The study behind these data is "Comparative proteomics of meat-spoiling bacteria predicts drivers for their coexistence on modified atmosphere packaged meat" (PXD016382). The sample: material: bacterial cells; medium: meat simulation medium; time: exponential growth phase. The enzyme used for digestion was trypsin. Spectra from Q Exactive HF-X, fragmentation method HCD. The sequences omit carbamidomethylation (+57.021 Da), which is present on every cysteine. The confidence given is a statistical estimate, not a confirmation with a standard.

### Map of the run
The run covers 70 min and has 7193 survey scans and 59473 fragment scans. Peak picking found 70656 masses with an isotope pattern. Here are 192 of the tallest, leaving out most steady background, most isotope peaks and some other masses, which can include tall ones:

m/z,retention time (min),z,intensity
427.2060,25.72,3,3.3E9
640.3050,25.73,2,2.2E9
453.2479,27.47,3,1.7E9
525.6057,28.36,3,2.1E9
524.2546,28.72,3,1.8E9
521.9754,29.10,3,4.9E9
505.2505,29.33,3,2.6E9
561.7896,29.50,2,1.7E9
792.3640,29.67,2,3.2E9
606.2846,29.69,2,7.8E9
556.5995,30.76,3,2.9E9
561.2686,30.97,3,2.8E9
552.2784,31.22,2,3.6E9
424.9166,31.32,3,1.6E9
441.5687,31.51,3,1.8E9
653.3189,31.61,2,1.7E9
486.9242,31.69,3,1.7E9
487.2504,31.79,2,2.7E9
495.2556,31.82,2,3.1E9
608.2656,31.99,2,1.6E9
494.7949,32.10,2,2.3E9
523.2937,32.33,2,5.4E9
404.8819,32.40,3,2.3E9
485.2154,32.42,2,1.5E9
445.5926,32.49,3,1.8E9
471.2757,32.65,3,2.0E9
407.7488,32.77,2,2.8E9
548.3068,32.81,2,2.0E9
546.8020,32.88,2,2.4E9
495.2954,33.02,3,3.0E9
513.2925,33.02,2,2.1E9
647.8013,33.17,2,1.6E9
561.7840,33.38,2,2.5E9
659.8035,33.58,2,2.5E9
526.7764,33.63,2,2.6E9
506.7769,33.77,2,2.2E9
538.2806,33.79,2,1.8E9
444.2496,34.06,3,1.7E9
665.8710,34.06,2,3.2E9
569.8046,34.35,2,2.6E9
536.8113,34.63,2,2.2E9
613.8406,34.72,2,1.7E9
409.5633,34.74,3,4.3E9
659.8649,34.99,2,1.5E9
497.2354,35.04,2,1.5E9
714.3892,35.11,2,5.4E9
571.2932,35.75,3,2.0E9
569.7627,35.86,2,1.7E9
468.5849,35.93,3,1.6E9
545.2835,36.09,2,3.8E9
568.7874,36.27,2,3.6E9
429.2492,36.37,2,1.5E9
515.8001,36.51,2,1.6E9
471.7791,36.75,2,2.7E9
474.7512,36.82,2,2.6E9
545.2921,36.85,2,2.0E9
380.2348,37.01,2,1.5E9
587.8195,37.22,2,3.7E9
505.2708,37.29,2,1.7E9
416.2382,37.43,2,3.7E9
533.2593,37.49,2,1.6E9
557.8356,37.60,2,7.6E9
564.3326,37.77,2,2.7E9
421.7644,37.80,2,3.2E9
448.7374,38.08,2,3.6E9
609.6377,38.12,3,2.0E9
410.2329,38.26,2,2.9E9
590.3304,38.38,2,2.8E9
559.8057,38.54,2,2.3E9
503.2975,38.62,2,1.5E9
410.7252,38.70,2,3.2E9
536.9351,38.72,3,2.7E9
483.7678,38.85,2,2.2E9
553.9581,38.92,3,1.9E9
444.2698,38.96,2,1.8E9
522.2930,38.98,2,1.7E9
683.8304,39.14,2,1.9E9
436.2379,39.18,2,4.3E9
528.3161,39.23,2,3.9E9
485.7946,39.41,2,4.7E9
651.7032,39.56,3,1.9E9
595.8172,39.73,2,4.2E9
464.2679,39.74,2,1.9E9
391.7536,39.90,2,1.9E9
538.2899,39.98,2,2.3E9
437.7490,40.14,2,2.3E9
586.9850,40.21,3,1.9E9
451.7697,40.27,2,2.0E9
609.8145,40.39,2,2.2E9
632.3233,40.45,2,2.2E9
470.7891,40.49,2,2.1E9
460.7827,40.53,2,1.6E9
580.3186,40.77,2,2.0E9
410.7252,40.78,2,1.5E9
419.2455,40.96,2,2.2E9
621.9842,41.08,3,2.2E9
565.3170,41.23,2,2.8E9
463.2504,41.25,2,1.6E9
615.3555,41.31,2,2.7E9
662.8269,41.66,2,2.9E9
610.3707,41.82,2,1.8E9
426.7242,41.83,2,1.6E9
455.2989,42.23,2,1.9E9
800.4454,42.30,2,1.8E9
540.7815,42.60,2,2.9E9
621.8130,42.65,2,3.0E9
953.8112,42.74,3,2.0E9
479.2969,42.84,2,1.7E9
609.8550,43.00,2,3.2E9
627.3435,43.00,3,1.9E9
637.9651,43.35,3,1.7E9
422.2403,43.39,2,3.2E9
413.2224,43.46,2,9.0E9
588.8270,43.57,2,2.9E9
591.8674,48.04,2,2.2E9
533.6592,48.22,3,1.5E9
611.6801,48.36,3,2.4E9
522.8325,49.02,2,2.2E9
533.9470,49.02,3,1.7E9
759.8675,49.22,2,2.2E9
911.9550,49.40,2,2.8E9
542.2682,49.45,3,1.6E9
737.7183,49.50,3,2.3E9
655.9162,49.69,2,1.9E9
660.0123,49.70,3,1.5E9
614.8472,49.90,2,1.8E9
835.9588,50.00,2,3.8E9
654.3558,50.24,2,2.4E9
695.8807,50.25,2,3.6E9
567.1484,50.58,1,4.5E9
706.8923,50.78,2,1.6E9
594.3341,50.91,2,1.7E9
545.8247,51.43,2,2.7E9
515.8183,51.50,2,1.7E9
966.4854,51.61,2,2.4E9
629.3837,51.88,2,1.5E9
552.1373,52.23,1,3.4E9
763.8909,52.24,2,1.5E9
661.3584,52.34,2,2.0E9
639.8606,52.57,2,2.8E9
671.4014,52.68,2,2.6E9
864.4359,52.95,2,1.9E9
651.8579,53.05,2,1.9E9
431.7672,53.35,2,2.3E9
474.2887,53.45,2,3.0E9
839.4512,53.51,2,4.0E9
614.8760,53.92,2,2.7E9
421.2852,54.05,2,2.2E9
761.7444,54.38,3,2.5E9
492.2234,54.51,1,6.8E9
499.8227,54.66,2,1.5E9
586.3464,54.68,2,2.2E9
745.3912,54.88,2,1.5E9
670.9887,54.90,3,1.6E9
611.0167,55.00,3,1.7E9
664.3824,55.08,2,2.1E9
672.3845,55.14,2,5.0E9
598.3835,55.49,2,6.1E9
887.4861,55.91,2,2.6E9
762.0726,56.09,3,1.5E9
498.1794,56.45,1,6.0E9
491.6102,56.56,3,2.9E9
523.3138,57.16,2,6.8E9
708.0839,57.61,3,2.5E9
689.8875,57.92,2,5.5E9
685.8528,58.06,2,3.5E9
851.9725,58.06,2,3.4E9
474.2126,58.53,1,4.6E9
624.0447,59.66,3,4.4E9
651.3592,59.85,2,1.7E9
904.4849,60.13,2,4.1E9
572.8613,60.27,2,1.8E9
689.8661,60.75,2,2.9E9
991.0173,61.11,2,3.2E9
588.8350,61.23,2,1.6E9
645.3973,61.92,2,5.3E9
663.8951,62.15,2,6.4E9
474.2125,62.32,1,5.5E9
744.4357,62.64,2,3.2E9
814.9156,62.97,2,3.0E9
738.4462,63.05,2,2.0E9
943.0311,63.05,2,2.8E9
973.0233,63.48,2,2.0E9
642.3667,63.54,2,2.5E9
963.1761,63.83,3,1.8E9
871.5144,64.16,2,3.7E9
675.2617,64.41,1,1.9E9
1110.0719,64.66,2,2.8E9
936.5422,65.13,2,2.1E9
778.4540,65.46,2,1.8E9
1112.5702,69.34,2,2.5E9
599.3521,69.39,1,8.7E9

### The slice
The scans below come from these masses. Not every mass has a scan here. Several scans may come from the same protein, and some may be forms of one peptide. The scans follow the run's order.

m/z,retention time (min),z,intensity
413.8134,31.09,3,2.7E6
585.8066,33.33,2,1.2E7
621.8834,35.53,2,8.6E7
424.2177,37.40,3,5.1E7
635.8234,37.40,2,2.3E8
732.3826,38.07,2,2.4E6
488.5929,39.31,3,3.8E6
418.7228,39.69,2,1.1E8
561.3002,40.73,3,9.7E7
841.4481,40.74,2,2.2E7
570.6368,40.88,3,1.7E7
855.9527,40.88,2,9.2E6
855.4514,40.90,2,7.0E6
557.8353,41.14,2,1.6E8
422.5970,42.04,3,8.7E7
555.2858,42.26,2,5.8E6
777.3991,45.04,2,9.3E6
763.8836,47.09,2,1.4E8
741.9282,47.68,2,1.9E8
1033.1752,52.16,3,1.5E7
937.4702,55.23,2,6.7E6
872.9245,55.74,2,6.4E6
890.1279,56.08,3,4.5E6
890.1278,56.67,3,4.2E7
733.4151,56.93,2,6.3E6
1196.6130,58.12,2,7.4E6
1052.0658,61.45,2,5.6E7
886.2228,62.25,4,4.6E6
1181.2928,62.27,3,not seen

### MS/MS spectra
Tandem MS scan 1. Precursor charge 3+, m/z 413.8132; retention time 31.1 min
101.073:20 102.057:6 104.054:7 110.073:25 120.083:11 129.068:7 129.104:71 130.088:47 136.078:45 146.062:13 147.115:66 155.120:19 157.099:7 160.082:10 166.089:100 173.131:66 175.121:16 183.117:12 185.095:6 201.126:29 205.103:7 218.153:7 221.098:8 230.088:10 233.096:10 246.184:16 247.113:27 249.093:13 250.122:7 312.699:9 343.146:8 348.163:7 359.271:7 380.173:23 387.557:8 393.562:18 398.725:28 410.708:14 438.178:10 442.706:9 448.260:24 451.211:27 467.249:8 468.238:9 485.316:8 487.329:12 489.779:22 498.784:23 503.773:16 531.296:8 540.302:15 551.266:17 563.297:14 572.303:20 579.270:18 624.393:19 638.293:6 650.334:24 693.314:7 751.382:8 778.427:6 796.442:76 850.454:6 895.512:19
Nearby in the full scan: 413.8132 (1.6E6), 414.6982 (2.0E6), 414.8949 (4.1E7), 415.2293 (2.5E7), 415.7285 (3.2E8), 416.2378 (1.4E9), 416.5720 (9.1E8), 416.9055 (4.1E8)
Sequence: no reliable match

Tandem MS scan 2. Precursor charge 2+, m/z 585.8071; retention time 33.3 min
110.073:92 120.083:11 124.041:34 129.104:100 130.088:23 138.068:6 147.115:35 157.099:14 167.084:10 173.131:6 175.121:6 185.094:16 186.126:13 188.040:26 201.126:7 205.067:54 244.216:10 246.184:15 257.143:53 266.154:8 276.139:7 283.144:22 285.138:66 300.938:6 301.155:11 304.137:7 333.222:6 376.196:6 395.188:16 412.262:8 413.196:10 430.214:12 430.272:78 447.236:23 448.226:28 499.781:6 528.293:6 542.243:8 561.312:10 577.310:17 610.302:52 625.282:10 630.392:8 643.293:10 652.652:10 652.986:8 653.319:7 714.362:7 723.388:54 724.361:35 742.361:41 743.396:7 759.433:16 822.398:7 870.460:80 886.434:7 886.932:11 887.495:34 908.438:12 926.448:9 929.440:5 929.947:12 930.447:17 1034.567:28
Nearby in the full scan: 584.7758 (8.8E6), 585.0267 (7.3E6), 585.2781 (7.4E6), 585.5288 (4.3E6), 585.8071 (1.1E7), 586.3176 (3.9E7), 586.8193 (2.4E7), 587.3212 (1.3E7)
Sequence: DGKFLYASNR 0.95
Explained peaks: [(175.121, "y1"), (376.196, "y3"), (447.236, "y4"), (610.302, "y5"), (723.388, "y6"), (870.460, "y7"), (499.781, "y8++"), (528.293, "y9++"), (301.155, "b3"), (448.226, "b4"), (561.312, "b5"), (283.144, "b3-H2O"), (430.214, "b4-H2O"), (120.083, "imm. F")]

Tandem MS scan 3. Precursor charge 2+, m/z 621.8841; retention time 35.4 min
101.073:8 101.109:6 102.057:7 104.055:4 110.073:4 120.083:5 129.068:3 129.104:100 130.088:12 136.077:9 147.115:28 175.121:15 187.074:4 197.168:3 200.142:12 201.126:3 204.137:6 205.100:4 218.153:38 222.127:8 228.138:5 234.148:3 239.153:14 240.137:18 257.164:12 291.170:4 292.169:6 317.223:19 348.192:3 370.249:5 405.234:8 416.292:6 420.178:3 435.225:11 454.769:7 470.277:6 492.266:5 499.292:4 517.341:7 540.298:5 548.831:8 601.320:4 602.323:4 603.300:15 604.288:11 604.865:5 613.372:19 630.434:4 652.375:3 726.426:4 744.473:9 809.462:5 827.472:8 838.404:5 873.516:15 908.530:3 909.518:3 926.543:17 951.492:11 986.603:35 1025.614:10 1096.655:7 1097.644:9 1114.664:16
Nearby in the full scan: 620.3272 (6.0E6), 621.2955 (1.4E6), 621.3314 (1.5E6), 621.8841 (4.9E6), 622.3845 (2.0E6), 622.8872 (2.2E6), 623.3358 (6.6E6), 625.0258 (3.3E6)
Sequence: KQLENLTVVAK 0.99
Explained peaks: [(147.115, "y1"), (218.153, "y2"), (317.223, "y3"), (416.292, "y4"), (517.341, "y5"), (630.434, "y6"), (744.473, "y7"), (873.516, "y8"), (986.603, "y9"), (1114.664, "y10"), (257.164, "b2"), (370.249, "b3"), (499.292, "b4"), (726.426, "b6"), (827.472, "b7"), (926.543, "b8"), (1025.614, "b9"), (1096.655, "b10"), (548.831, "b10++"), (129.104, "y1-H2O"), (130.088, "y1-NH3"), (200.142, "y2-H2O"), (201.126, "y2-NH3"), (1097.644, "y10-NH3"), (239.153, "b2-H2O"), (240.137, "b2-NH3"), (809.462, "b7-H2O"), (405.234, "b7-H2O++"), (908.530, "b8-H2O"), (909.518, "b8-NH3"), (454.769, "b8-H2O++"), (101.109, "a1"), (613.372, "parent-NH3++"), (228.138, "int(NL)"), (101.073, "imm. Q"), (102.057, "imm. E")]

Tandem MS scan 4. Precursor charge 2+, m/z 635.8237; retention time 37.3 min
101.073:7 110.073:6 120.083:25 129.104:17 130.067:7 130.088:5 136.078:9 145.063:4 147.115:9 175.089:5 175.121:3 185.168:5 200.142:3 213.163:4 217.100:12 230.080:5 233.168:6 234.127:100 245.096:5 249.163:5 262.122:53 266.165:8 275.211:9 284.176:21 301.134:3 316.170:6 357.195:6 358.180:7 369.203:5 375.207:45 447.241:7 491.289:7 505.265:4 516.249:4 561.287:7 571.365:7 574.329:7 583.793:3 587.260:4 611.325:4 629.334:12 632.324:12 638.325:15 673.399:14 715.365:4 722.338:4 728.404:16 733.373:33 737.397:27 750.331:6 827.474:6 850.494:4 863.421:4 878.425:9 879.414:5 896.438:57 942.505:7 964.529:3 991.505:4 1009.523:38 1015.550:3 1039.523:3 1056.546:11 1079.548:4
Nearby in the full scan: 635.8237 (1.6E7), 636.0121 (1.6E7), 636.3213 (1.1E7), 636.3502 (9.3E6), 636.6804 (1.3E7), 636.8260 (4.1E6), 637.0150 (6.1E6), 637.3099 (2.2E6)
Sequence: NFLYTANYHK 0.99
Explained peaks: [(147.115, "y1"), (284.176, "y2"), (447.241, "y3"), (561.287, "y4"), (632.324, "y5"), (733.373, "y6"), (896.438, "y7"), (1009.523, "y8"), (505.265, "y8++"), (262.122, "b2"), (375.207, "b3"), (129.104, "y1-H2O"), (130.088, "y1-NH3"), (266.165, "y2-H2O"), (715.365, "y6-H2O"), (878.425, "y7-H2O"), (879.414, "y7-NH3"), (991.505, "y8-H2O"), (245.096, "b2-NH3"), (357.195, "b3-H2O"), (358.180, "b3-NH3"), (234.127, "a2"), (301.134, "int(YH)"), (110.073, "imm. H"), (120.083, "imm. F"), (136.078, "imm. Y")]
Likely interfering peptide: GSQDKIVVDNIVM(ox)SEKK, 3+, precursor 636.01. Ions: b2 145.063, y2 275.211, y4 491.289, b5 516.249, b6 629.334, y5 638.325, b7 728.404, y6 737.397, b8 827.474, b9 942.505, y8 964.529, b10 1056.546, y9 1079.548

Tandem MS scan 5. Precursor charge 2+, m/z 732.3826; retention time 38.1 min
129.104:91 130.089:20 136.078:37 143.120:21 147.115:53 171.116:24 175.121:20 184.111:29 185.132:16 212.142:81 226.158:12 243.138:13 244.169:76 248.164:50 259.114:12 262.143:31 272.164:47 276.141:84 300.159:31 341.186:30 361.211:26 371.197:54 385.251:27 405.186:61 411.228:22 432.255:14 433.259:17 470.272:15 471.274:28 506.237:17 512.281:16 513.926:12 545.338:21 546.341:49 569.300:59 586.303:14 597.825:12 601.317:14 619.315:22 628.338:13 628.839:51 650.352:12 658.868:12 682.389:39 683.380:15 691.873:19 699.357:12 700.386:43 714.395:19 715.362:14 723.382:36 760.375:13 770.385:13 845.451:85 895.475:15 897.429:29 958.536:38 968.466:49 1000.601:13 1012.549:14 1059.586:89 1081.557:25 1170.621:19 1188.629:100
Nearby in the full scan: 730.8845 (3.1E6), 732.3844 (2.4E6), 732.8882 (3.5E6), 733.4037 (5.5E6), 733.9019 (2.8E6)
Sequence: M(ox)KETIYLGTYTK 0.90
Explained peaks: [(147.115, "y1"), (248.164, "y2"), (411.228, "y3"), (512.281, "y4"), (569.300, "y5"), (682.389, "y6"), (845.451, "y7"), (958.536, "y8"), (1059.586, "y9"), (1188.629, "y10"), (658.868, "y11++"), (276.141, "b2"), (405.186, "b3"), (506.237, "b4"), (619.315, "b5"), (895.475, "b7"), (129.104, "y1-H2O"), (130.089, "y1-NH3"), (1170.621, "y10-H2O"), (586.303, "y10-NH3++"), (650.352, "y11-NH3++"), (212.142, "b2-CH4SO"), (259.114, "b2-NH3"), (341.186, "b3-CH4SO"), (700.386, "parent-CH4SO++"), (723.382, "parent-H2O++"), (143.120, "int(LG-CO)"), (171.116, "int(LG)"), (272.164, "int(LGT)"), (136.078, "imm. Y")]

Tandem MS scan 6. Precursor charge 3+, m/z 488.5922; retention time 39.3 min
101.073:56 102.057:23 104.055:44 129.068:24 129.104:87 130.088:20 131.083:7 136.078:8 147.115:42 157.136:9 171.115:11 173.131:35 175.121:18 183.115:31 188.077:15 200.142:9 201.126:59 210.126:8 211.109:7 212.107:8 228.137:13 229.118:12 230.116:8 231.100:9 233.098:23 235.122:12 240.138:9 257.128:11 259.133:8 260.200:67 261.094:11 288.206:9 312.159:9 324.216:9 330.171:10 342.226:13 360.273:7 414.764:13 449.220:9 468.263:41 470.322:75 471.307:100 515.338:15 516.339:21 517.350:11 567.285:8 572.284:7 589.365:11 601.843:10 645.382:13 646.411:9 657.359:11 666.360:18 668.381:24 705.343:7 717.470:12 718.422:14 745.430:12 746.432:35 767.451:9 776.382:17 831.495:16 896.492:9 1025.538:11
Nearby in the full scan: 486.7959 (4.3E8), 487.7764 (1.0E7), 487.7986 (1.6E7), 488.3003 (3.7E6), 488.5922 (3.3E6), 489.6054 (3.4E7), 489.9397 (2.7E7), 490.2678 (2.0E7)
Sequence: MENEKIESLEIK with an M+1 precursor 0.99
Explained peaks: [(147.115, "y1"), (260.200, "y2"), (589.365, "y5"), (831.495, "y7"), (601.843, "y10++"), (666.360, "y11++"), (261.094, "b2"), (129.104, "y1-H2O"), (130.088, "y1-NH3"), (657.359, "y11-H2O++"), (233.098, "a2"), (312.159, "int(IES-H2O)"), (330.171, "int(IES)"), (102.057, "imm. E"), (104.055, "imm. M")]

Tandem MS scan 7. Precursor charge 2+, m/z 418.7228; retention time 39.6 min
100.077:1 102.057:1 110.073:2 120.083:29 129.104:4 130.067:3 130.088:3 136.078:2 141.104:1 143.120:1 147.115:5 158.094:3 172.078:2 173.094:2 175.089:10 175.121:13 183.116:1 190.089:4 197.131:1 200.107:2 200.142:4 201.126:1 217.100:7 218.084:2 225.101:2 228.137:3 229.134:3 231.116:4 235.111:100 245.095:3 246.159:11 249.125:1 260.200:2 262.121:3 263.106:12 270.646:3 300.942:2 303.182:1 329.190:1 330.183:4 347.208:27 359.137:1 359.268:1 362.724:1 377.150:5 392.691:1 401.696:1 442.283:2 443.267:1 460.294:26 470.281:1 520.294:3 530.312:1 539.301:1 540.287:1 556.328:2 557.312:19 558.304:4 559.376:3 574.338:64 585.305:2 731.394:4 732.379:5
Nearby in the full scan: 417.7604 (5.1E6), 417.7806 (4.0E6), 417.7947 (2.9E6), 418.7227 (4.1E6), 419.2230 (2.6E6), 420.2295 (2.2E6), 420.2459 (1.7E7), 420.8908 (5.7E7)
Sequence: DFNLTAR 0.99
Explained peaks: [(175.121, "y1"), (246.159, "y2"), (347.208, "y3"), (460.294, "y4"), (574.338, "y5"), (263.106, "b2"), (377.150, "b3"), (158.094, "y1-NH3"), (229.134, "y2-NH3"), (330.183, "y3-NH3"), (442.283, "y4-H2O"), (443.267, "y4-NH3"), (556.328, "y5-H2O"), (557.312, "y5-NH3"), (245.095, "b2-H2O"), (359.137, "b3-H2O"), (235.111, "a2"), (173.094, "int(TA)"), (200.142, "int(NL-CO)"), (228.137, "int(NL)"), (262.121, "int(FN)"), (120.083, "imm. F")]

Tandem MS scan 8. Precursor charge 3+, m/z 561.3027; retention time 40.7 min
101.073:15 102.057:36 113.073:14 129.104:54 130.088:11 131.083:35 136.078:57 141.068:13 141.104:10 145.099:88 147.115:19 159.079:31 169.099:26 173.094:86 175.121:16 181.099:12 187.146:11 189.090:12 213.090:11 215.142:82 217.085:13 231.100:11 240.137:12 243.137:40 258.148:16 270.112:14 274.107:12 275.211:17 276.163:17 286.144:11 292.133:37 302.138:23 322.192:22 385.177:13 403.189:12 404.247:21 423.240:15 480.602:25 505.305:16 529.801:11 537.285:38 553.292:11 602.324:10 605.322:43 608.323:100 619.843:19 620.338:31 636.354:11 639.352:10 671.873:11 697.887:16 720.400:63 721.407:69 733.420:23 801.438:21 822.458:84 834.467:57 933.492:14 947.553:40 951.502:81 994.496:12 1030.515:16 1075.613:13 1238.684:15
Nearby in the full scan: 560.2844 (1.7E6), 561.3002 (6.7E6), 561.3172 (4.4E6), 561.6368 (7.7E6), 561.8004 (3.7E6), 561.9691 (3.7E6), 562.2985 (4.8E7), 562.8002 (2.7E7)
Sequence: ASEGVYQITLDTEKK 0.99
Explained peaks: [(147.115, "y1"), (275.211, "y2"), (505.305, "y4"), (620.338, "y5"), (733.420, "y6"), (834.467, "y7"), (947.553, "y8"), (1075.613, "y9"), (1238.684, "y10"), (619.843, "y10++"), (697.887, "y12++"), (159.079, "b2"), (129.104, "y1-H2O"), (130.088, "y1-NH3"), (602.324, "y5-H2O"), (529.801, "y9-NH3++"), (141.068, "b2-H2O"), (270.112, "b3-H2O"), (131.083, "a2"), (274.107, "int(SEG)"), (286.144, "int(EGV)"), (101.073, "imm. Q"), (102.057, "imm. E"), (136.078, "imm. Y")]

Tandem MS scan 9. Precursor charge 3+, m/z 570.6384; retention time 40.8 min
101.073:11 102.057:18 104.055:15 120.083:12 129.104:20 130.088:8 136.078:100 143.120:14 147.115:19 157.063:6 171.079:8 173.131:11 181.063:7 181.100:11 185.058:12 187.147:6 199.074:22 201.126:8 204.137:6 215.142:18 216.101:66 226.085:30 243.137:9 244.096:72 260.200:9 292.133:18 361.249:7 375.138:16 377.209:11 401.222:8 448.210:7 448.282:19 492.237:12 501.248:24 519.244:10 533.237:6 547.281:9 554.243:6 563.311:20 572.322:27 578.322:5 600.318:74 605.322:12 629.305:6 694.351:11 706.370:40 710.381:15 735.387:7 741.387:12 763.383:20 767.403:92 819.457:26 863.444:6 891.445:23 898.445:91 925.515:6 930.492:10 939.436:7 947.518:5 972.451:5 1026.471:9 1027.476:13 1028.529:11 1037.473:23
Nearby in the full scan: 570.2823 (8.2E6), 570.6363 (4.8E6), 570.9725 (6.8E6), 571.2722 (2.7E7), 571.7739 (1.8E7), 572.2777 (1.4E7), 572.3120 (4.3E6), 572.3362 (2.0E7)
Sequence: RASEGVYQITLDTEK 0.99
Explained peaks: [(147.115, "y1"), (377.209, "y3"), (492.237, "y4"), (605.322, "y5"), (706.370, "y6"), (819.457, "y7"), (947.518, "y8"), (501.248, "b5"), (600.318, "b6"), (763.383, "b7"), (891.445, "b8"), (129.104, "y1-H2O"), (130.088, "y1-NH3"), (930.492, "y8-NH3"), (547.281, "y9-NH3++"), (572.322, "a6"), (735.387, "a7"), (863.444, "a8"), (101.073, "imm. Q"), (102.057, "imm. E"), (136.078, "imm. Y")]
Likely interfering peptide: NEMGFDSTLK, 2+, precursor 571.27. Ions: b2 244.096, y2 260.200, y3 361.249, b3 375.138, y4 448.282, y5 563.311, y6 710.381, y7 767.403, y8 898.445

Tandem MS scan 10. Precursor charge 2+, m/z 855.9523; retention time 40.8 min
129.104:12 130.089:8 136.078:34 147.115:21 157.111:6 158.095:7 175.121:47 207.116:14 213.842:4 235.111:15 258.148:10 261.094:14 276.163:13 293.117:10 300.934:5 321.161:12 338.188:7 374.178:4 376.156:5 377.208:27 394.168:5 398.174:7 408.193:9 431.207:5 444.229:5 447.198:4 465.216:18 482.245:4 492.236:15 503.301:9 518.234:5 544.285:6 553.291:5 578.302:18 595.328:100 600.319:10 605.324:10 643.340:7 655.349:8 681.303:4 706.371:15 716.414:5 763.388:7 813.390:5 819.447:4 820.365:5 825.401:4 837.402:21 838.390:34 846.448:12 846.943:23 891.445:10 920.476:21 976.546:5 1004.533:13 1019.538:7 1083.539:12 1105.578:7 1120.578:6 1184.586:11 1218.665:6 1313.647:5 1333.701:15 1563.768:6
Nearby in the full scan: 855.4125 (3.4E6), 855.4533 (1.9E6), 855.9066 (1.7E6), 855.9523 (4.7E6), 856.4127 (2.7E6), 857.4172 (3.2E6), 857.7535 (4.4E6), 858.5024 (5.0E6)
Sequence: RASEGVYQITLDTEK with an M+1 precursor 0.99
Explained peaks: [(147.115, "y1"), (276.163, "y2"), (377.208, "y3"), (492.236, "y4"), (605.324, "y5"), (706.371, "y6"), (444.229, "b4"), (600.319, "b6"), (763.388, "b7"), (891.445, "b8"), (1004.533, "b9"), (1105.578, "b10"), (553.291, "b10++"), (1218.665, "b11"), (1333.701, "b12"), (129.104, "y1-H2O"), (130.089, "y1-NH3"), (258.148, "y2-H2O"), (544.285, "b10-H2O++"), (846.448, "parent-H2O++"), (846.943, "parent-NH3++"), (136.078, "imm. Y")]

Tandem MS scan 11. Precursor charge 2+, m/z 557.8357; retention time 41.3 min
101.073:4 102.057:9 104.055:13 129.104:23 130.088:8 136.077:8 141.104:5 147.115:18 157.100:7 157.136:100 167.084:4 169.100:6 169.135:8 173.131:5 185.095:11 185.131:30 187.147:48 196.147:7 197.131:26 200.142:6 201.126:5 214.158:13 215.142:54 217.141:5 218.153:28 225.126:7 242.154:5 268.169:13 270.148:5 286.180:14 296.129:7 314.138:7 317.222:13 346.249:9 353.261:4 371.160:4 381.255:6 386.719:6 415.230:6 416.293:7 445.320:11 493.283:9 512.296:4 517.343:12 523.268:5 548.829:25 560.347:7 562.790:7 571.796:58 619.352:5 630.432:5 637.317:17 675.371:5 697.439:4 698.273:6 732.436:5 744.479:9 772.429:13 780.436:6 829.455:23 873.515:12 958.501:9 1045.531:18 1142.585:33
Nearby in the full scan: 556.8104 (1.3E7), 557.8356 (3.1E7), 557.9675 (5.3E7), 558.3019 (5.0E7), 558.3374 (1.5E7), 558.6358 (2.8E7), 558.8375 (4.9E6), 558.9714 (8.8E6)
Relative to scan 3, this peptide measures about 128.10 Da lighter. The peaks in common include scan 3's y1, y2, y3, y4, y5, y6, y7 and y8. Shifted by that mass: that scan's b3 to 242.154 (b2 here).
Sequence: QLENLTVVAK 0.99
Explained peaks: [(147.115, "y1"), (218.153, "y2"), (317.222, "y3"), (416.293, "y4"), (517.343, "y5"), (630.432, "y6"), (744.479, "y7"), (873.515, "y8"), (242.154, "b2"), (129.104, "y1-H2O"), (130.088, "y1-NH3"), (200.142, "y2-H2O"), (201.126, "y2-NH3"), (225.126, "b2-NH3"), (780.436, "b7-H2O"), (101.073, "a1"), (214.158, "a2"), (548.829, "parent-H2O++"), (102.057, "imm. E")]

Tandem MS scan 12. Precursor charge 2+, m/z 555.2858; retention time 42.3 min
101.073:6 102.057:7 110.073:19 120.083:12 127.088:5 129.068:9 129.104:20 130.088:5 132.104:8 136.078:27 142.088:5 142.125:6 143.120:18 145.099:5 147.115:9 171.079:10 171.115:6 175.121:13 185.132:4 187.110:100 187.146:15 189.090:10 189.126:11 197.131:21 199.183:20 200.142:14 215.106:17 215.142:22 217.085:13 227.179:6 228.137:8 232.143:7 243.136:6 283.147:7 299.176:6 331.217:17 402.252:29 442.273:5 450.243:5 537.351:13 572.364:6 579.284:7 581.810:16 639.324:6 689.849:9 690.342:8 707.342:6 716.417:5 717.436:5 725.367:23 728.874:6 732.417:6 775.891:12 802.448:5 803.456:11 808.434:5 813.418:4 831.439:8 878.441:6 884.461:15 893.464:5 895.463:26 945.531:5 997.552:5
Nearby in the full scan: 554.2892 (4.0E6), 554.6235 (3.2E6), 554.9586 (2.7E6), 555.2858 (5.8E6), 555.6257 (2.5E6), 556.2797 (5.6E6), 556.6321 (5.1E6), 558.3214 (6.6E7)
Sequence: DVSSKFEQGI 0.65
Explained peaks: [(132.104, "y1"), (189.126, "y2"), (808.434, "y7"), (895.463, "y8"), (215.106, "b2"), (171.115, "y2-H2O"), (299.176, "y3-H2O"), (878.441, "y8-NH3"), (187.110, "a2"), (450.243, "int(SSKF)"), (101.073, "imm. Q"), (102.057, "imm. E"), (120.083, "imm. F")]
Likely interfering peptide: TDYVHTLNGSGLAVGR, 3+, precursor 553.96. Ions: y1 175.121, b2 217.085, y2 232.143, y3 331.217, y4 402.252, y6 572.364, y8 716.417

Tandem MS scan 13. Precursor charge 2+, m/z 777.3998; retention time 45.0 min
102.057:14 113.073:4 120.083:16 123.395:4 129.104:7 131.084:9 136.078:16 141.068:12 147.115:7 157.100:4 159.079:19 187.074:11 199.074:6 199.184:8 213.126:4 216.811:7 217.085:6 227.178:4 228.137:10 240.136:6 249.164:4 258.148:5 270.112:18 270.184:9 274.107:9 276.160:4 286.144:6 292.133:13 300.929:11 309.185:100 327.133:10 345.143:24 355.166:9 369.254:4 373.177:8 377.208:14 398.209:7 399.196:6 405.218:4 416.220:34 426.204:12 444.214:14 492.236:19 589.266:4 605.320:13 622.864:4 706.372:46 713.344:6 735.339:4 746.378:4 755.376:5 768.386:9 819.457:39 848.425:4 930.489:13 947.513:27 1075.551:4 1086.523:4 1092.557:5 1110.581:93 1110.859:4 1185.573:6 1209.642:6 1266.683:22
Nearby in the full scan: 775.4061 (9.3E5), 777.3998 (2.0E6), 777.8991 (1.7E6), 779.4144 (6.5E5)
Compared with scan 8, this peptide measures about 128.10 Da lighter. Recurring here: scan 8's b2 and y1. Moved by the same mass: that scan's y4 to 377.208 (y3 here), y5 to 492.236 (y4 here), y6 to 605.320 (y5 here), y7 to 706.372 (y6 here), y8 to 819.457 (y7 here).
Sequence: ASEGVYQITLDTEK 0.99
Explained peaks: [(147.115, "y1"), (276.160, "y2"), (377.208, "y3"), (492.236, "y4"), (605.320, "y5"), (706.372, "y6"), (819.457, "y7"), (947.513, "y8"), (1110.581, "y9"), (1209.642, "y10"), (1266.683, "y11"), (159.079, "b2"), (345.143, "b4"), (444.214, "b5"), (735.339, "b7"), (848.425, "b8"), (129.104, "y1-H2O"), (258.148, "y2-H2O"), (930.489, "y8-NH3"), (1092.557, "y9-H2O"), (141.068, "b2-H2O"), (270.112, "b3-H2O"), (327.133, "b4-H2O"), (426.204, "b5-H2O"), (589.266, "b6-H2O"), (131.084, "a2"), (416.220, "a5"), (768.386, "parent-H2O++"), (157.100, "int(GV)"), (187.074, "int(EG)"), (199.074, "int(SE-H2O)"), (217.085, "int(SE)"), (274.107, "int(SEG)"), (286.144, "int(EGV)"), (292.133, "int(YQ)"), (373.177, "int(SEGV)"), (405.218, "int(YQI)"), (102.057, "imm. E"), (136.078, "imm. Y")]

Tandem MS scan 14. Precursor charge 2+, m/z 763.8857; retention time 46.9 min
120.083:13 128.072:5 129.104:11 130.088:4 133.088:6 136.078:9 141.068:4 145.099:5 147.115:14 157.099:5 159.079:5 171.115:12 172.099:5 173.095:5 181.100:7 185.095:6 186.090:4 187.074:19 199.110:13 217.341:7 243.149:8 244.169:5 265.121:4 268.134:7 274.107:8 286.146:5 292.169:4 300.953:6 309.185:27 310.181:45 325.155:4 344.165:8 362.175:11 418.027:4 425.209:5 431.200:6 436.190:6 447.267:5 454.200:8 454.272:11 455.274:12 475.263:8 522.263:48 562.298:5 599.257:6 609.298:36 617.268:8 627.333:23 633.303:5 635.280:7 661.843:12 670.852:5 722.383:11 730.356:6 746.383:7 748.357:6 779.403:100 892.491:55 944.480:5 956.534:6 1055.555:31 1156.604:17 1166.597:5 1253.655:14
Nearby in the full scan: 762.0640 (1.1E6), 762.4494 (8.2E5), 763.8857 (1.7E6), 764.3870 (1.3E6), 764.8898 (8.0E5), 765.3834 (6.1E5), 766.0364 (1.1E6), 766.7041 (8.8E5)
Sequence: ADSPTYLGLSPDYK 0.99
Explained peaks: [(147.115, "y1"), (310.181, "y2"), (425.209, "y3"), (522.263, "y4"), (609.298, "y5"), (722.383, "y6"), (779.403, "y7"), (892.491, "y8"), (1055.555, "y9"), (1156.604, "y10"), (1253.655, "y11"), (627.333, "y11++"), (670.852, "y12++"), (187.074, "b2"), (274.107, "b3"), (635.280, "b6"), (748.357, "b7"), (129.104, "y1-H2O"), (130.088, "y1-NH3"), (292.169, "y2-H2O"), (661.843, "y12-H2O++"), (454.200, "b5-H2O"), (617.268, "b6-H2O"), (730.356, "b7-H2O"), (159.079, "a2"), (157.099, "int(SP-CO)"), (171.115, "int(LG)"), (181.100, "int(PT-H2O)"), (185.095, "int(SP)"), (199.110, "int(PT)"), (265.121, "int(TY)"), (268.134, "int(SPT-H2O)"), (286.146, "int(SPT)"), (344.165, "int(PTY-H2O)"), (362.175, "int(PTY)"), (447.267, "int(YLGL)"), (475.263, "int(PTYL)"), (136.078, "imm. Y")]

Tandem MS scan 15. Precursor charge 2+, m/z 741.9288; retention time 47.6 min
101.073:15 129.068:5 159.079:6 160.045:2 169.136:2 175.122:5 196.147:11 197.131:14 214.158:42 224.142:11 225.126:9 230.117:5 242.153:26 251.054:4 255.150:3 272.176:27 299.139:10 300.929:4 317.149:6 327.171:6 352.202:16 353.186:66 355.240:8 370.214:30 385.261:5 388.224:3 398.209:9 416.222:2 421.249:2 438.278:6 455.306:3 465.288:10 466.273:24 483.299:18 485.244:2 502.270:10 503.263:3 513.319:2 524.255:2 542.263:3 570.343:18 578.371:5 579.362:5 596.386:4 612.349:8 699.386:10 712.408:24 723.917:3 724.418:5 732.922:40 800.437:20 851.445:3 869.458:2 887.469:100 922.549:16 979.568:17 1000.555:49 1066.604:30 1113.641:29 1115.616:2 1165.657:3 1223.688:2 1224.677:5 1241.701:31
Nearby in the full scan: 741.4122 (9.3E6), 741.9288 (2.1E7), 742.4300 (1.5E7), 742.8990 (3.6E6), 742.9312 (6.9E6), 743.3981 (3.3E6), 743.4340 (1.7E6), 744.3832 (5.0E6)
Sequence: QIQLISTEGQIPR 0.99
Explained peaks: [(175.122, "y1"), (272.176, "y2"), (385.261, "y3"), (513.319, "y4"), (570.343, "y5"), (699.386, "y6"), (800.437, "y7"), (887.469, "y8"), (1000.555, "y9"), (1113.641, "y10"), (1241.701, "y11"), (242.153, "b2"), (370.214, "b3"), (483.299, "b4"), (596.386, "b5"), (255.150, "y2-NH3"), (869.458, "y8-H2O"), (1223.688, "y11-H2O"), (1224.677, "y11-NH3"), (612.349, "y11-H2O++"), (224.142, "b2-H2O"), (225.126, "b2-NH3"), (352.202, "b3-H2O"), (353.186, "b3-NH3"), (465.288, "b4-H2O"), (466.273, "b4-NH3"), (578.371, "b5-H2O"), (579.362, "b5-NH3"), (101.073, "a1"), (214.158, "a2"), (455.306, "a4"), (732.922, "parent-H2O++"), (355.240, "int(IQL)")]
Likely interfering peptide: TGASVSGPIPLPTER, 2+, precursor 741.41. Ions: b2 159.079, b3 230.117, b4 317.149, b5 416.222, y4 502.270, y6 712.408, y8 922.549, y9 979.568, y10 1066.604

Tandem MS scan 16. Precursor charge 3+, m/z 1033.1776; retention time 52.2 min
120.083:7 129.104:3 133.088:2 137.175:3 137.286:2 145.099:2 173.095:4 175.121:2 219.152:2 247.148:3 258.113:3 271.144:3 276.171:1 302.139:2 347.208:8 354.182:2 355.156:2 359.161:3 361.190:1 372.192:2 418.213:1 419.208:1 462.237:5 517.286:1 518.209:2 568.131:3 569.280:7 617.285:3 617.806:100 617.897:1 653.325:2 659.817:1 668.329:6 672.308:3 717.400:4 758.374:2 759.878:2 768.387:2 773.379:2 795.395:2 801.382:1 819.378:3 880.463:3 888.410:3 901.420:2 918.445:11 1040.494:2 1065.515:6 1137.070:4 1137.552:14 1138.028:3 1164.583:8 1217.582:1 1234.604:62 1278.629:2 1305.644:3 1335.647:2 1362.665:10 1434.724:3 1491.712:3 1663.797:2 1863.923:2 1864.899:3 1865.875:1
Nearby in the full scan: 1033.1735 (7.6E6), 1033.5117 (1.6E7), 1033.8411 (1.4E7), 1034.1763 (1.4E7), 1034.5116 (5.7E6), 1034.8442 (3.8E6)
Sequence: KNENGEFVFVNGVTAEGAPPCYVGVDATR 0.99
Explained peaks: [(175.121, "y1"), (276.171, "y2"), (347.208, "y3"), (462.237, "y4"), (717.400, "y7"), (880.463, "y8"), (1040.494, "y9"), (1137.552, "y10"), (569.280, "y10++"), (1234.604, "y11"), (617.806, "y11++"), (1305.644, "y12"), (653.325, "y12++"), (1362.665, "y13"), (1491.712, "y14"), (1663.797, "y16"), (372.192, "b3"), (672.308, "b6"), (819.378, "b7"), (918.445, "b8"), (1065.515, "b9"), (1164.583, "b10"), (1278.629, "b11"), (1335.647, "b12"), (668.329, "b12++"), (1434.724, "b13"), (768.387, "b14++"), (1863.923, "b18"), (1217.582, "y11-NH3"), (354.182, "b3-H2O"), (901.420, "b8-NH3"), (659.817, "b12-NH3++"), (759.878, "b14-NH3++"), (795.395, "b15-NH3++"), (145.099, "int(TA-CO)"), (173.095, "int(TA)"), (219.152, "int(FV-CO)"), (247.148, "int(FV)"), (258.113, "int(AEG)"), (271.144, "int(VNG)"), (302.139, "int(TAE)"), (359.161, "int(TAEG)"), (361.190, "int(FVN)"), (418.213, "int(FVNG)"), (617.285, "int(PPCYV)"), (120.083, "imm. F")]

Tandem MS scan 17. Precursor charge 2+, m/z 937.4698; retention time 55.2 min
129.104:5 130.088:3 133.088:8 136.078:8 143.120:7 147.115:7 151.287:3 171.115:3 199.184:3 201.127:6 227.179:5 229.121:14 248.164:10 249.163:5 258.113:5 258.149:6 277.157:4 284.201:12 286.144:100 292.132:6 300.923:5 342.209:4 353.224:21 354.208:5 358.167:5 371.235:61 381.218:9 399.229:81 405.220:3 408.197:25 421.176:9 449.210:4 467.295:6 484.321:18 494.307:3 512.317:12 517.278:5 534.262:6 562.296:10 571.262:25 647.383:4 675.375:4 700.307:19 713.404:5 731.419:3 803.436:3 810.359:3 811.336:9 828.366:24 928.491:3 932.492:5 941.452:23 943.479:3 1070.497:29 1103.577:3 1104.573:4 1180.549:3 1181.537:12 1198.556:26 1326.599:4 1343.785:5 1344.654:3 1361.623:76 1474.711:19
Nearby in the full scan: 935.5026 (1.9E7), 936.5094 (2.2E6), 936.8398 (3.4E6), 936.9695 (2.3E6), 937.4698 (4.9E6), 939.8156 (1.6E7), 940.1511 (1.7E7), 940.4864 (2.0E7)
Sequence: LDGLIYQEIQEYCTK with an M+1 precursor 0.99
Explained peaks: [(147.115, "y1"), (248.164, "y2"), (408.197, "y3"), (571.262, "y4"), (700.307, "y5"), (828.366, "y6"), (941.452, "y7"), (1070.497, "y8"), (1198.556, "y9"), (1361.623, "y10"), (1474.711, "y11"), (229.121, "b2"), (286.144, "b3"), (399.229, "b4"), (512.317, "b5"), (675.375, "b6"), (803.436, "b7"), (932.492, "b8"), (129.104, "y1-H2O"), (130.088, "y1-NH3"), (810.359, "y6-H2O"), (811.336, "y6-NH3"), (1180.549, "y9-H2O"), (1181.537, "y9-NH3"), (381.218, "b4-H2O"), (494.307, "b5-H2O"), (201.127, "a2"), (258.149, "a3"), (371.235, "a4"), (484.321, "a5"), (647.383, "a6"), (143.120, "int(GL-CO)"), (171.115, "int(GL)"), (199.184, "int(LI-CO)"), (227.179, "int(LI)"), (249.163, "int(IY-CO)"), (258.113, "int(QE)"), (277.157, "int(IY)"), (284.201, "int(GLI)"), (292.132, "int(YQ)"), (405.220, "int(IYQ)"), (421.176, "int(YQE)"), (534.262, "int(IYQE)"), (136.078, "imm. Y")]

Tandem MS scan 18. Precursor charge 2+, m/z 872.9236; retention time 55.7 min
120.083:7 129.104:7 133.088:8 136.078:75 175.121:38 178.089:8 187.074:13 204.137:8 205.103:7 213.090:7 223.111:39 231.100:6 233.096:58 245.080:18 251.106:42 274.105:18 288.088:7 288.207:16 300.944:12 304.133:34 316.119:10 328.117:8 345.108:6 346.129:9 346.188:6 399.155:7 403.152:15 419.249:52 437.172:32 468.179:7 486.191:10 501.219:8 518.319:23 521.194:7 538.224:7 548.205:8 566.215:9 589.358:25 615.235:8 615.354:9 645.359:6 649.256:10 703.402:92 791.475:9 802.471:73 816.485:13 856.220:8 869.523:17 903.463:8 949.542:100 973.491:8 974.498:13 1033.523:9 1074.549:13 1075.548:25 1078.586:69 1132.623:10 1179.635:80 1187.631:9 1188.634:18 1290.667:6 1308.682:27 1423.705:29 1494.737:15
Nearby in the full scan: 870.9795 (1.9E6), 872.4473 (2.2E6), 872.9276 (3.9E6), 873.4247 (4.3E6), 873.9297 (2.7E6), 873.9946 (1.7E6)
Sequence: YSADETEFVNAVMIR 0.99
Explained peaks: [(175.121, "y1"), (288.207, "y2"), (419.249, "y3"), (518.319, "y4"), (589.358, "y5"), (703.402, "y6"), (802.471, "y7"), (949.542, "y8"), (1078.586, "y9"), (1179.635, "y10"), (1308.682, "y11"), (1423.705, "y12"), (1494.737, "y13"), (251.106, "b2"), (437.172, "b4"), (566.215, "b5"), (1290.667, "y11-H2O"), (233.096, "b2-H2O"), (304.133, "b3-H2O"), (548.205, "b5-H2O"), (649.256, "b6-H2O"), (223.111, "a2"), (538.224, "a5"), (187.074, "int(AD)"), (213.090, "int(ET-H2O)"), (231.100, "int(ET)"), (245.080, "int(DE)"), (274.105, "int(SAD)"), (316.119, "int(ADE)"), (328.117, "int(DET-H2O)"), (346.129, "int(DET)"), (403.152, "int(SADE)"), (120.083, "imm. F"), (136.078, "imm. Y")]

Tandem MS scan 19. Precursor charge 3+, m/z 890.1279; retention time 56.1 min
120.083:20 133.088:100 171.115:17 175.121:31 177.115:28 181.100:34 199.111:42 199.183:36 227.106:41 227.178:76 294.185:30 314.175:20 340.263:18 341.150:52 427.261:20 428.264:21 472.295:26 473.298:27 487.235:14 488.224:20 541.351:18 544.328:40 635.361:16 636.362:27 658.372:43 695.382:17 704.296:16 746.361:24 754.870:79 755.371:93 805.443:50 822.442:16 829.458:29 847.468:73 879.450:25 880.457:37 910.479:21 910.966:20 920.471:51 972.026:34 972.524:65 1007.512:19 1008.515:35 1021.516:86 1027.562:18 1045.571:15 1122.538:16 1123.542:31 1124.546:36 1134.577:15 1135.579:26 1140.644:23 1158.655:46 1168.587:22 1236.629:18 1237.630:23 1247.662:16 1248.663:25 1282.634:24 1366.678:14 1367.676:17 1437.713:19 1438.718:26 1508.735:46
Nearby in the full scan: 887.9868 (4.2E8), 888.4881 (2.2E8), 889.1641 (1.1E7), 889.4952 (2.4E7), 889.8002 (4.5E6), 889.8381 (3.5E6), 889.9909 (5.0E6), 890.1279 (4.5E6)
Sequence: FKELETVPTIPENFTDFNGGAAIR with an M+2 precursor 0.90
Explained peaks: [(175.121, "y1"), (544.328, "y6"), (658.372, "y7"), (805.443, "y8"), (920.471, "y9"), (1021.516, "y10"), (1168.587, "y11"), (1282.634, "y12"), (1508.735, "y14"), (754.870, "y14++"), (847.468, "b7"), (1045.571, "b9"), (1158.655, "b10"), (746.361, "y14-NH3++"), (829.458, "b7-H2O"), (1027.562, "b9-H2O"), (1140.644, "b10-H2O"), (1237.630, "b23-H2O++"), (341.150, "int(PEN)"), (488.224, "int(PENF)"), (704.296, "int(PENFTD)"), (120.083, "imm. F"), (755.371, "y14++ isotope")]

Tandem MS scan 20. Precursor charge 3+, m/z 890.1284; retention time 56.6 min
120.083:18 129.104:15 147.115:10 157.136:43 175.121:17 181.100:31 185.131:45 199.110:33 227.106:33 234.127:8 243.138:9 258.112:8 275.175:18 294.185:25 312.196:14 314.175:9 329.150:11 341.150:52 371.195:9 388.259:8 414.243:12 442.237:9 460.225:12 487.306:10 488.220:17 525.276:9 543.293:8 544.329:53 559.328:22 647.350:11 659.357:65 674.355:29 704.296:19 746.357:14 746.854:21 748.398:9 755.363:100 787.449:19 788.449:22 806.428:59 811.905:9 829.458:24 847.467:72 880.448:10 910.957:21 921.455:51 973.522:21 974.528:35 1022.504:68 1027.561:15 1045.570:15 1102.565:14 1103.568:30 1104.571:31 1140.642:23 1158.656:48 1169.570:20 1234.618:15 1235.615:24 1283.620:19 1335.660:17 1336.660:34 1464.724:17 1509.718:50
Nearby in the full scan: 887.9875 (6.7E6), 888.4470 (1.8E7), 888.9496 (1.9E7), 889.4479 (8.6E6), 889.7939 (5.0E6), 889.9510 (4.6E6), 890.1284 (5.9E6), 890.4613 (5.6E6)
Sequence: FKELETVPTIPENFTDFN(deam)GGAAIR with an M+1 precursor 0.90
Explained peaks: [(175.121, "y1"), (487.306, "y5"), (544.329, "y6"), (659.357, "y7"), (806.428, "y8"), (921.455, "y9"), (1022.504, "y10"), (1169.570, "y11"), (1283.620, "y12"), (1509.718, "y14"), (755.363, "y14++"), (811.905, "y15++"), (910.957, "y17++"), (647.350, "b5"), (748.398, "b6"), (847.467, "b7"), (1045.570, "b9"), (1158.656, "b10"), (746.357, "y14-H2O++"), (746.854, "y14-NH3++"), (829.458, "b7-H2O"), (1027.561, "b9-H2O"), (1140.642, "b10-H2O"), (157.136, "int(AI-CO)"), (181.100, "int(PT-H2O)"), (185.131, "int(AI)"), (199.110, "int(PT)"), (227.106, "int(PE)"), (243.138, "int(EL)"), (294.185, "int(PTI-H2O)"), (312.196, "int(PTI)"), (341.150, "int(PEN)"), (488.220, "int(PENF)"), (704.296, "int(PENFTD)"), (120.083, "imm. F")]

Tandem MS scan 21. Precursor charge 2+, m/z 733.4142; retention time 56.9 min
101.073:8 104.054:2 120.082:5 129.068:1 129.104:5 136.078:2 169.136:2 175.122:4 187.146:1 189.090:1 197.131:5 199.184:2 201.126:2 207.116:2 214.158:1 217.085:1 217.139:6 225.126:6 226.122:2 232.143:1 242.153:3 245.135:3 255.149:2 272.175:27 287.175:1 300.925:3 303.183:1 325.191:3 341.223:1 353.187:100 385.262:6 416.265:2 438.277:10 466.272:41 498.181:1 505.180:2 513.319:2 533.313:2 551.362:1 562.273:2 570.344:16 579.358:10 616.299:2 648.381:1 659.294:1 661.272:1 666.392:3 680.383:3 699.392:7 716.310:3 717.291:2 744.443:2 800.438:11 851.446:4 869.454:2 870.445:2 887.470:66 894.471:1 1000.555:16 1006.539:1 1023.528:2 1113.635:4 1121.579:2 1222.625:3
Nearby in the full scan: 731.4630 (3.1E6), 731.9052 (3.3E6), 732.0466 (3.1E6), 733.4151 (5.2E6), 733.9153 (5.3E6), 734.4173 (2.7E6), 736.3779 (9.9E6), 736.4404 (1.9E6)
Relative to scan 15, this peptide measures about 17.03 Da lighter. Recurring here: scan 15's y3, y4, y5, y6, y7, y8, y9 and y10. Moved by the same mass: scan 15's b2 to 225.126, b3 to 353.187, b4 to 466.272, b5 to 579.358.
Sequence: (pyro)-QIQLISTEGQIPR 0.99
Explained peaks: [(175.122, "y1"), (272.175, "y2"), (385.262, "y3"), (513.319, "y4"), (570.344, "y5"), (699.392, "y6"), (800.438, "y7"), (887.470, "y8"), (1000.555, "y9"), (1113.635, "y10"), (225.126, "b2"), (353.187, "b3"), (466.272, "b4"), (579.358, "b5"), (666.392, "b6"), (255.149, "y2-NH3"), (869.454, "y8-H2O"), (870.445, "y8-NH3"), (207.116, "b2-H2O"), (648.381, "b6-H2O"), (197.131, "a2"), (325.191, "a3"), (438.277, "a4"), (551.362, "a5"), (189.090, "int(ST)"), (201.126, "int(IS)"), (214.158, "int(IQ-CO)"), (242.153, "int(IQ)"), (101.073, "imm. Q")]

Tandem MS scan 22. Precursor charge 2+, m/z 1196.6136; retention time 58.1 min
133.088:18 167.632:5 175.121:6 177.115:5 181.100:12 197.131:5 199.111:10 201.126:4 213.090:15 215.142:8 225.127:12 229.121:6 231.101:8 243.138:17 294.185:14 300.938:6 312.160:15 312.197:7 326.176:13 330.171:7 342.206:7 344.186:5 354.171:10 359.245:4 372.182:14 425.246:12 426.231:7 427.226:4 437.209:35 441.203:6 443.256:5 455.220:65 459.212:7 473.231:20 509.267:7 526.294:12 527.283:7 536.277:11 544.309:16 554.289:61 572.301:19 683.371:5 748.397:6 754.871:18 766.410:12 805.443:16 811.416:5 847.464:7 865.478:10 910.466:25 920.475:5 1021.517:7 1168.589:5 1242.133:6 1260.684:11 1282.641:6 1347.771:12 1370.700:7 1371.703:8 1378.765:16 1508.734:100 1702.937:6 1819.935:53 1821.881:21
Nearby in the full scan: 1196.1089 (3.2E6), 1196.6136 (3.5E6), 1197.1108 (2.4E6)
Sequence: ELETVPTIPENFTDFNGGAAIR with an M+1 precursor 0.99
Explained peaks: [(175.121, "y1"), (359.245, "y3"), (805.443, "y8"), (920.475, "y9"), (1021.517, "y10"), (1168.589, "y11"), (1282.641, "y12"), (1508.734, "y14"), (754.871, "y14++"), (811.416, "y15++"), (1819.935, "y17"), (910.466, "y17++"), (243.138, "b2"), (372.182, "b3"), (473.231, "b4"), (572.301, "b5"), (1370.700, "b12"), (225.127, "b2-H2O"), (354.171, "b3-H2O"), (455.220, "b4-H2O"), (554.289, "b5-H2O"), (865.478, "b8-H2O"), (215.142, "a2"), (344.186, "a3"), (544.309, "a5"), (181.100, "int(PT-H2O)"), (197.131, "int(VP)"), (199.111, "int(PT)"), (201.126, "int(TV)"), (213.090, "int(ET-H2O)"), (231.101, "int(ET)"), (294.185, "int(PTI-H2O)"), (312.160, "int(ETV-H2O)"), (312.197, "int(PTI)"), (330.171, "int(ETV)"), (427.226, "int(ETVP)"), (443.256, "int(LETV)"), (1371.703, "b12 isotope")]

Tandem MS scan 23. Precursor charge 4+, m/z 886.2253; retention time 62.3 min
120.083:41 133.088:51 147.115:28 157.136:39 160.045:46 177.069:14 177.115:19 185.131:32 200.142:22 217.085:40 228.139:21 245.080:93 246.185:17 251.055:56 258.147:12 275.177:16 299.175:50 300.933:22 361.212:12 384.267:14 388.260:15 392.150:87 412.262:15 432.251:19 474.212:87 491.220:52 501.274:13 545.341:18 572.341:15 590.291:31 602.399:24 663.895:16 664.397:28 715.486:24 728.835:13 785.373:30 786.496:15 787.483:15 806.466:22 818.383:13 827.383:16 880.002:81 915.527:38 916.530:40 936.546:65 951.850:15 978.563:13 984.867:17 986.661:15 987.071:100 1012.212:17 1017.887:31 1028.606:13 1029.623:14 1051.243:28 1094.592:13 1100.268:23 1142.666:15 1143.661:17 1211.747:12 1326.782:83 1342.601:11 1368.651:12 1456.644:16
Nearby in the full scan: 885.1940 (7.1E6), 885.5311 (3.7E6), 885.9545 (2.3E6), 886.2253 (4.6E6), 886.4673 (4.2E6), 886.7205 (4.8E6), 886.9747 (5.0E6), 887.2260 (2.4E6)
Sequence: DEFVVVGHQESDNLTLFERDPQTGLLTLLQK 0.99
Explained peaks: [(147.115, "y1"), (275.177, "y2"), (388.260, "y3"), (602.399, "y5"), (715.486, "y6"), (1211.747, "y11"), (1326.782, "y12"), (663.895, "y12++"), (806.466, "y14++"), (880.002, "y15++"), (936.546, "y16++"), (987.071, "y17++"), (951.850, "y25+++"), (984.867, "y26+++"), (1017.887, "y27+++"), (245.080, "b2"), (392.150, "b3"), (491.220, "b4"), (590.291, "b5"), (1342.601, "b12"), (1456.644, "b13"), (728.835, "b13++"), (785.373, "b14++"), (258.147, "y2-NH3"), (978.563, "y17-NH3++"), (827.383, "b15-NH3++"), (217.085, "a2"), (200.142, "int(NL-CO)"), (228.139, "int(NL)"), (120.083, "imm. F")]

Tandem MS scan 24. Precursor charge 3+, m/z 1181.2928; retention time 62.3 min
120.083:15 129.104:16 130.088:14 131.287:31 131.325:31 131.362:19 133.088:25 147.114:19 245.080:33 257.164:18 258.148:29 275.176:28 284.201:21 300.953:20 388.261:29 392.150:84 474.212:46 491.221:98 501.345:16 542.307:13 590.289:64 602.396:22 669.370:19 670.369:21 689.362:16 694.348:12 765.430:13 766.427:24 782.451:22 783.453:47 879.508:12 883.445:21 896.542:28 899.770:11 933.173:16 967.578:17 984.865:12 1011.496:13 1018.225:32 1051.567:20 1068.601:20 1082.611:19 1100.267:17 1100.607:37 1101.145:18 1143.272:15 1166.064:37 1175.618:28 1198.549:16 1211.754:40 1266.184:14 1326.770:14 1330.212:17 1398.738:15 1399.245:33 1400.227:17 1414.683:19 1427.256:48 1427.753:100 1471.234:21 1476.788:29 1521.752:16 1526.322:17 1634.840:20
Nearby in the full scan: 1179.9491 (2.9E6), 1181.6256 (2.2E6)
The same neutral mass as scan 23, at another charge and at about the same time. Shared peaks include scan 23's b4, b5, y1, y2, y3, y5, y11 and y12.
Sequence: DEFVVVGHQESDNLTLFERDPQTGLLTLLQK 0.99
Explained peaks: [(147.114, "y1"), (275.176, "y2"), (388.261, "y3"), (501.345, "y4"), (602.396, "y5"), (1211.754, "y11"), (1326.770, "y12"), (1266.184, "y22++"), (1330.212, "y23++"), (1398.738, "y24++"), (1427.256, "y25++"), (1476.788, "y26++"), (1526.322, "y27++"), (245.080, "b2"), (392.150, "b3"), (491.221, "b4"), (590.289, "b5"), (689.362, "b6"), (883.445, "b8"), (1011.496, "b9"), (1166.064, "b20++"), (129.104, "y1-H2O"), (130.088, "y1-NH3"), (257.164, "y2-H2O"), (258.148, "y2-NH3"), (1175.618, "parent-NH3+++"), (284.201, "int(GLL)"), (120.083, "imm. F"), (1399.245, "y24++ isotope"), (1427.753, "y25++ isotope")]

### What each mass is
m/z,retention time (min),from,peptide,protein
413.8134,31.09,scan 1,unassigned,-
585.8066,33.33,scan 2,DGKFLYASNR,Lactonase family protein (A0AAW8RBE3)
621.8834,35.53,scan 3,KQLENLTVVAK,Lactonase family protein (A0AAW8RBE3)
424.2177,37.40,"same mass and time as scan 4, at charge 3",NFLYTANYHK,Lactonase family protein (A0AAW8RBE3)
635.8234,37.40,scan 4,NFLYTANYHK,Lactonase family protein (A0AAW8RBE3)
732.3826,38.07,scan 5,M(ox)KETIYLGTYTK,Lactonase family protein (A0AAW8RBE3)
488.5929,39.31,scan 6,MENEKIESLEIK with an M+1 precursor,Antitoxin (A0A2R7ZVR0)
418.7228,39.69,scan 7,DFNLTAR,Lactonase family protein (A0AAW8RBE3)
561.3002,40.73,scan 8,ASEGVYQITLDTEKK,Lactonase family protein (A0AAW8RBE3)
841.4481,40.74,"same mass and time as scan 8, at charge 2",ASEGVYQITLDTEKK,Lactonase family protein (A0AAW8RBE3)
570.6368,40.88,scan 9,RASEGVYQITLDTEK,Lactonase family protein (A0AAW8RBE3)
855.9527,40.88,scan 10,RASEGVYQITLDTEK with an M+1 precursor,Lactonase family protein (A0AAW8RBE3)
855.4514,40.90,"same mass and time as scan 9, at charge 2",RASEGVYQITLDTEK,Lactonase family protein (A0AAW8RBE3)
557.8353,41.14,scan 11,QLENLTVVAK,Lactonase family protein (A0AAW8RBE3)
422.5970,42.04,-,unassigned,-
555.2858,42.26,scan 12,DVSSKFEQGI (uncertain),"Antitoxin (A0A2R7ZVR0), if the peptide is right"
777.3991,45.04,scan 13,ASEGVYQITLDTEK,Lactonase family protein (A0AAW8RBE3)
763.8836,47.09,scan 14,ADSPTYLGLSPDYK,Lactonase family protein (A0AAW8RBE3)
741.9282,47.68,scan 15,QIQLISTEGQIPR,Lactonase family protein (A0AAW8RBE3)
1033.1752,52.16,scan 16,KNENGEFVFVNGVTAEGAPPCYVGVDATR,a variant or close relative of Lactonase family protein (A0AAW8RBE3)
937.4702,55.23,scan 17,LDGLIYQEIQEYCTK with an M+1 precursor,Antitoxin (A0A2R7ZVR0)
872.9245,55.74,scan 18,YSADETEFVNAVMIR,Antitoxin (A0A2R7ZVR0)
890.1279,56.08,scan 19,FKELETVPTIPENFTDFNGGAAIR with an M+2 precursor,Lactonase family protein (A0AAW8RBE3)
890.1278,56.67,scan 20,FKELETVPTIPENFTDFN(deam)GGAAIR with an M+1 precursor,Lactonase family protein (A0AAW8RBE3)
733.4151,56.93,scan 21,(pyro)-QIQLISTEGQIPR,Lactonase family protein (A0AAW8RBE3)
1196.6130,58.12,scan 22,ELETVPTIPENFTDFNGGAAIR with an M+1 precursor,Lactonase family protein (A0AAW8RBE3)
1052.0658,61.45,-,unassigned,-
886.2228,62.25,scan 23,DEFVVVGHQESDNLTLFERDPQTGLLTLLQK,a variant or close relative of Lactonase family protein (A0AAW8RBE3)
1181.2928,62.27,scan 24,DEFVVVGHQESDNLTLFERDPQTGLLTLLQK,a variant or close relative of Lactonase family protein (A0AAW8RBE3)

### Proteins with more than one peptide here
- Scans 2, 3, 4, 5, 7, 8, 9, 10, 11, 13, 14, 15, 16, 19, 20, 21, 22, 23 and 24: 15 peptides of Lactonase family protein (MX635_10075, A0AAW8RBE3) or of its close relatives.
- Scans 6, 17 and 18: 3 peptides of Antitoxin (CKN69_09015, A0A2R7ZVR0). These scans cover residues 1-42 of its 87 residues. Scan 12 may belong here too.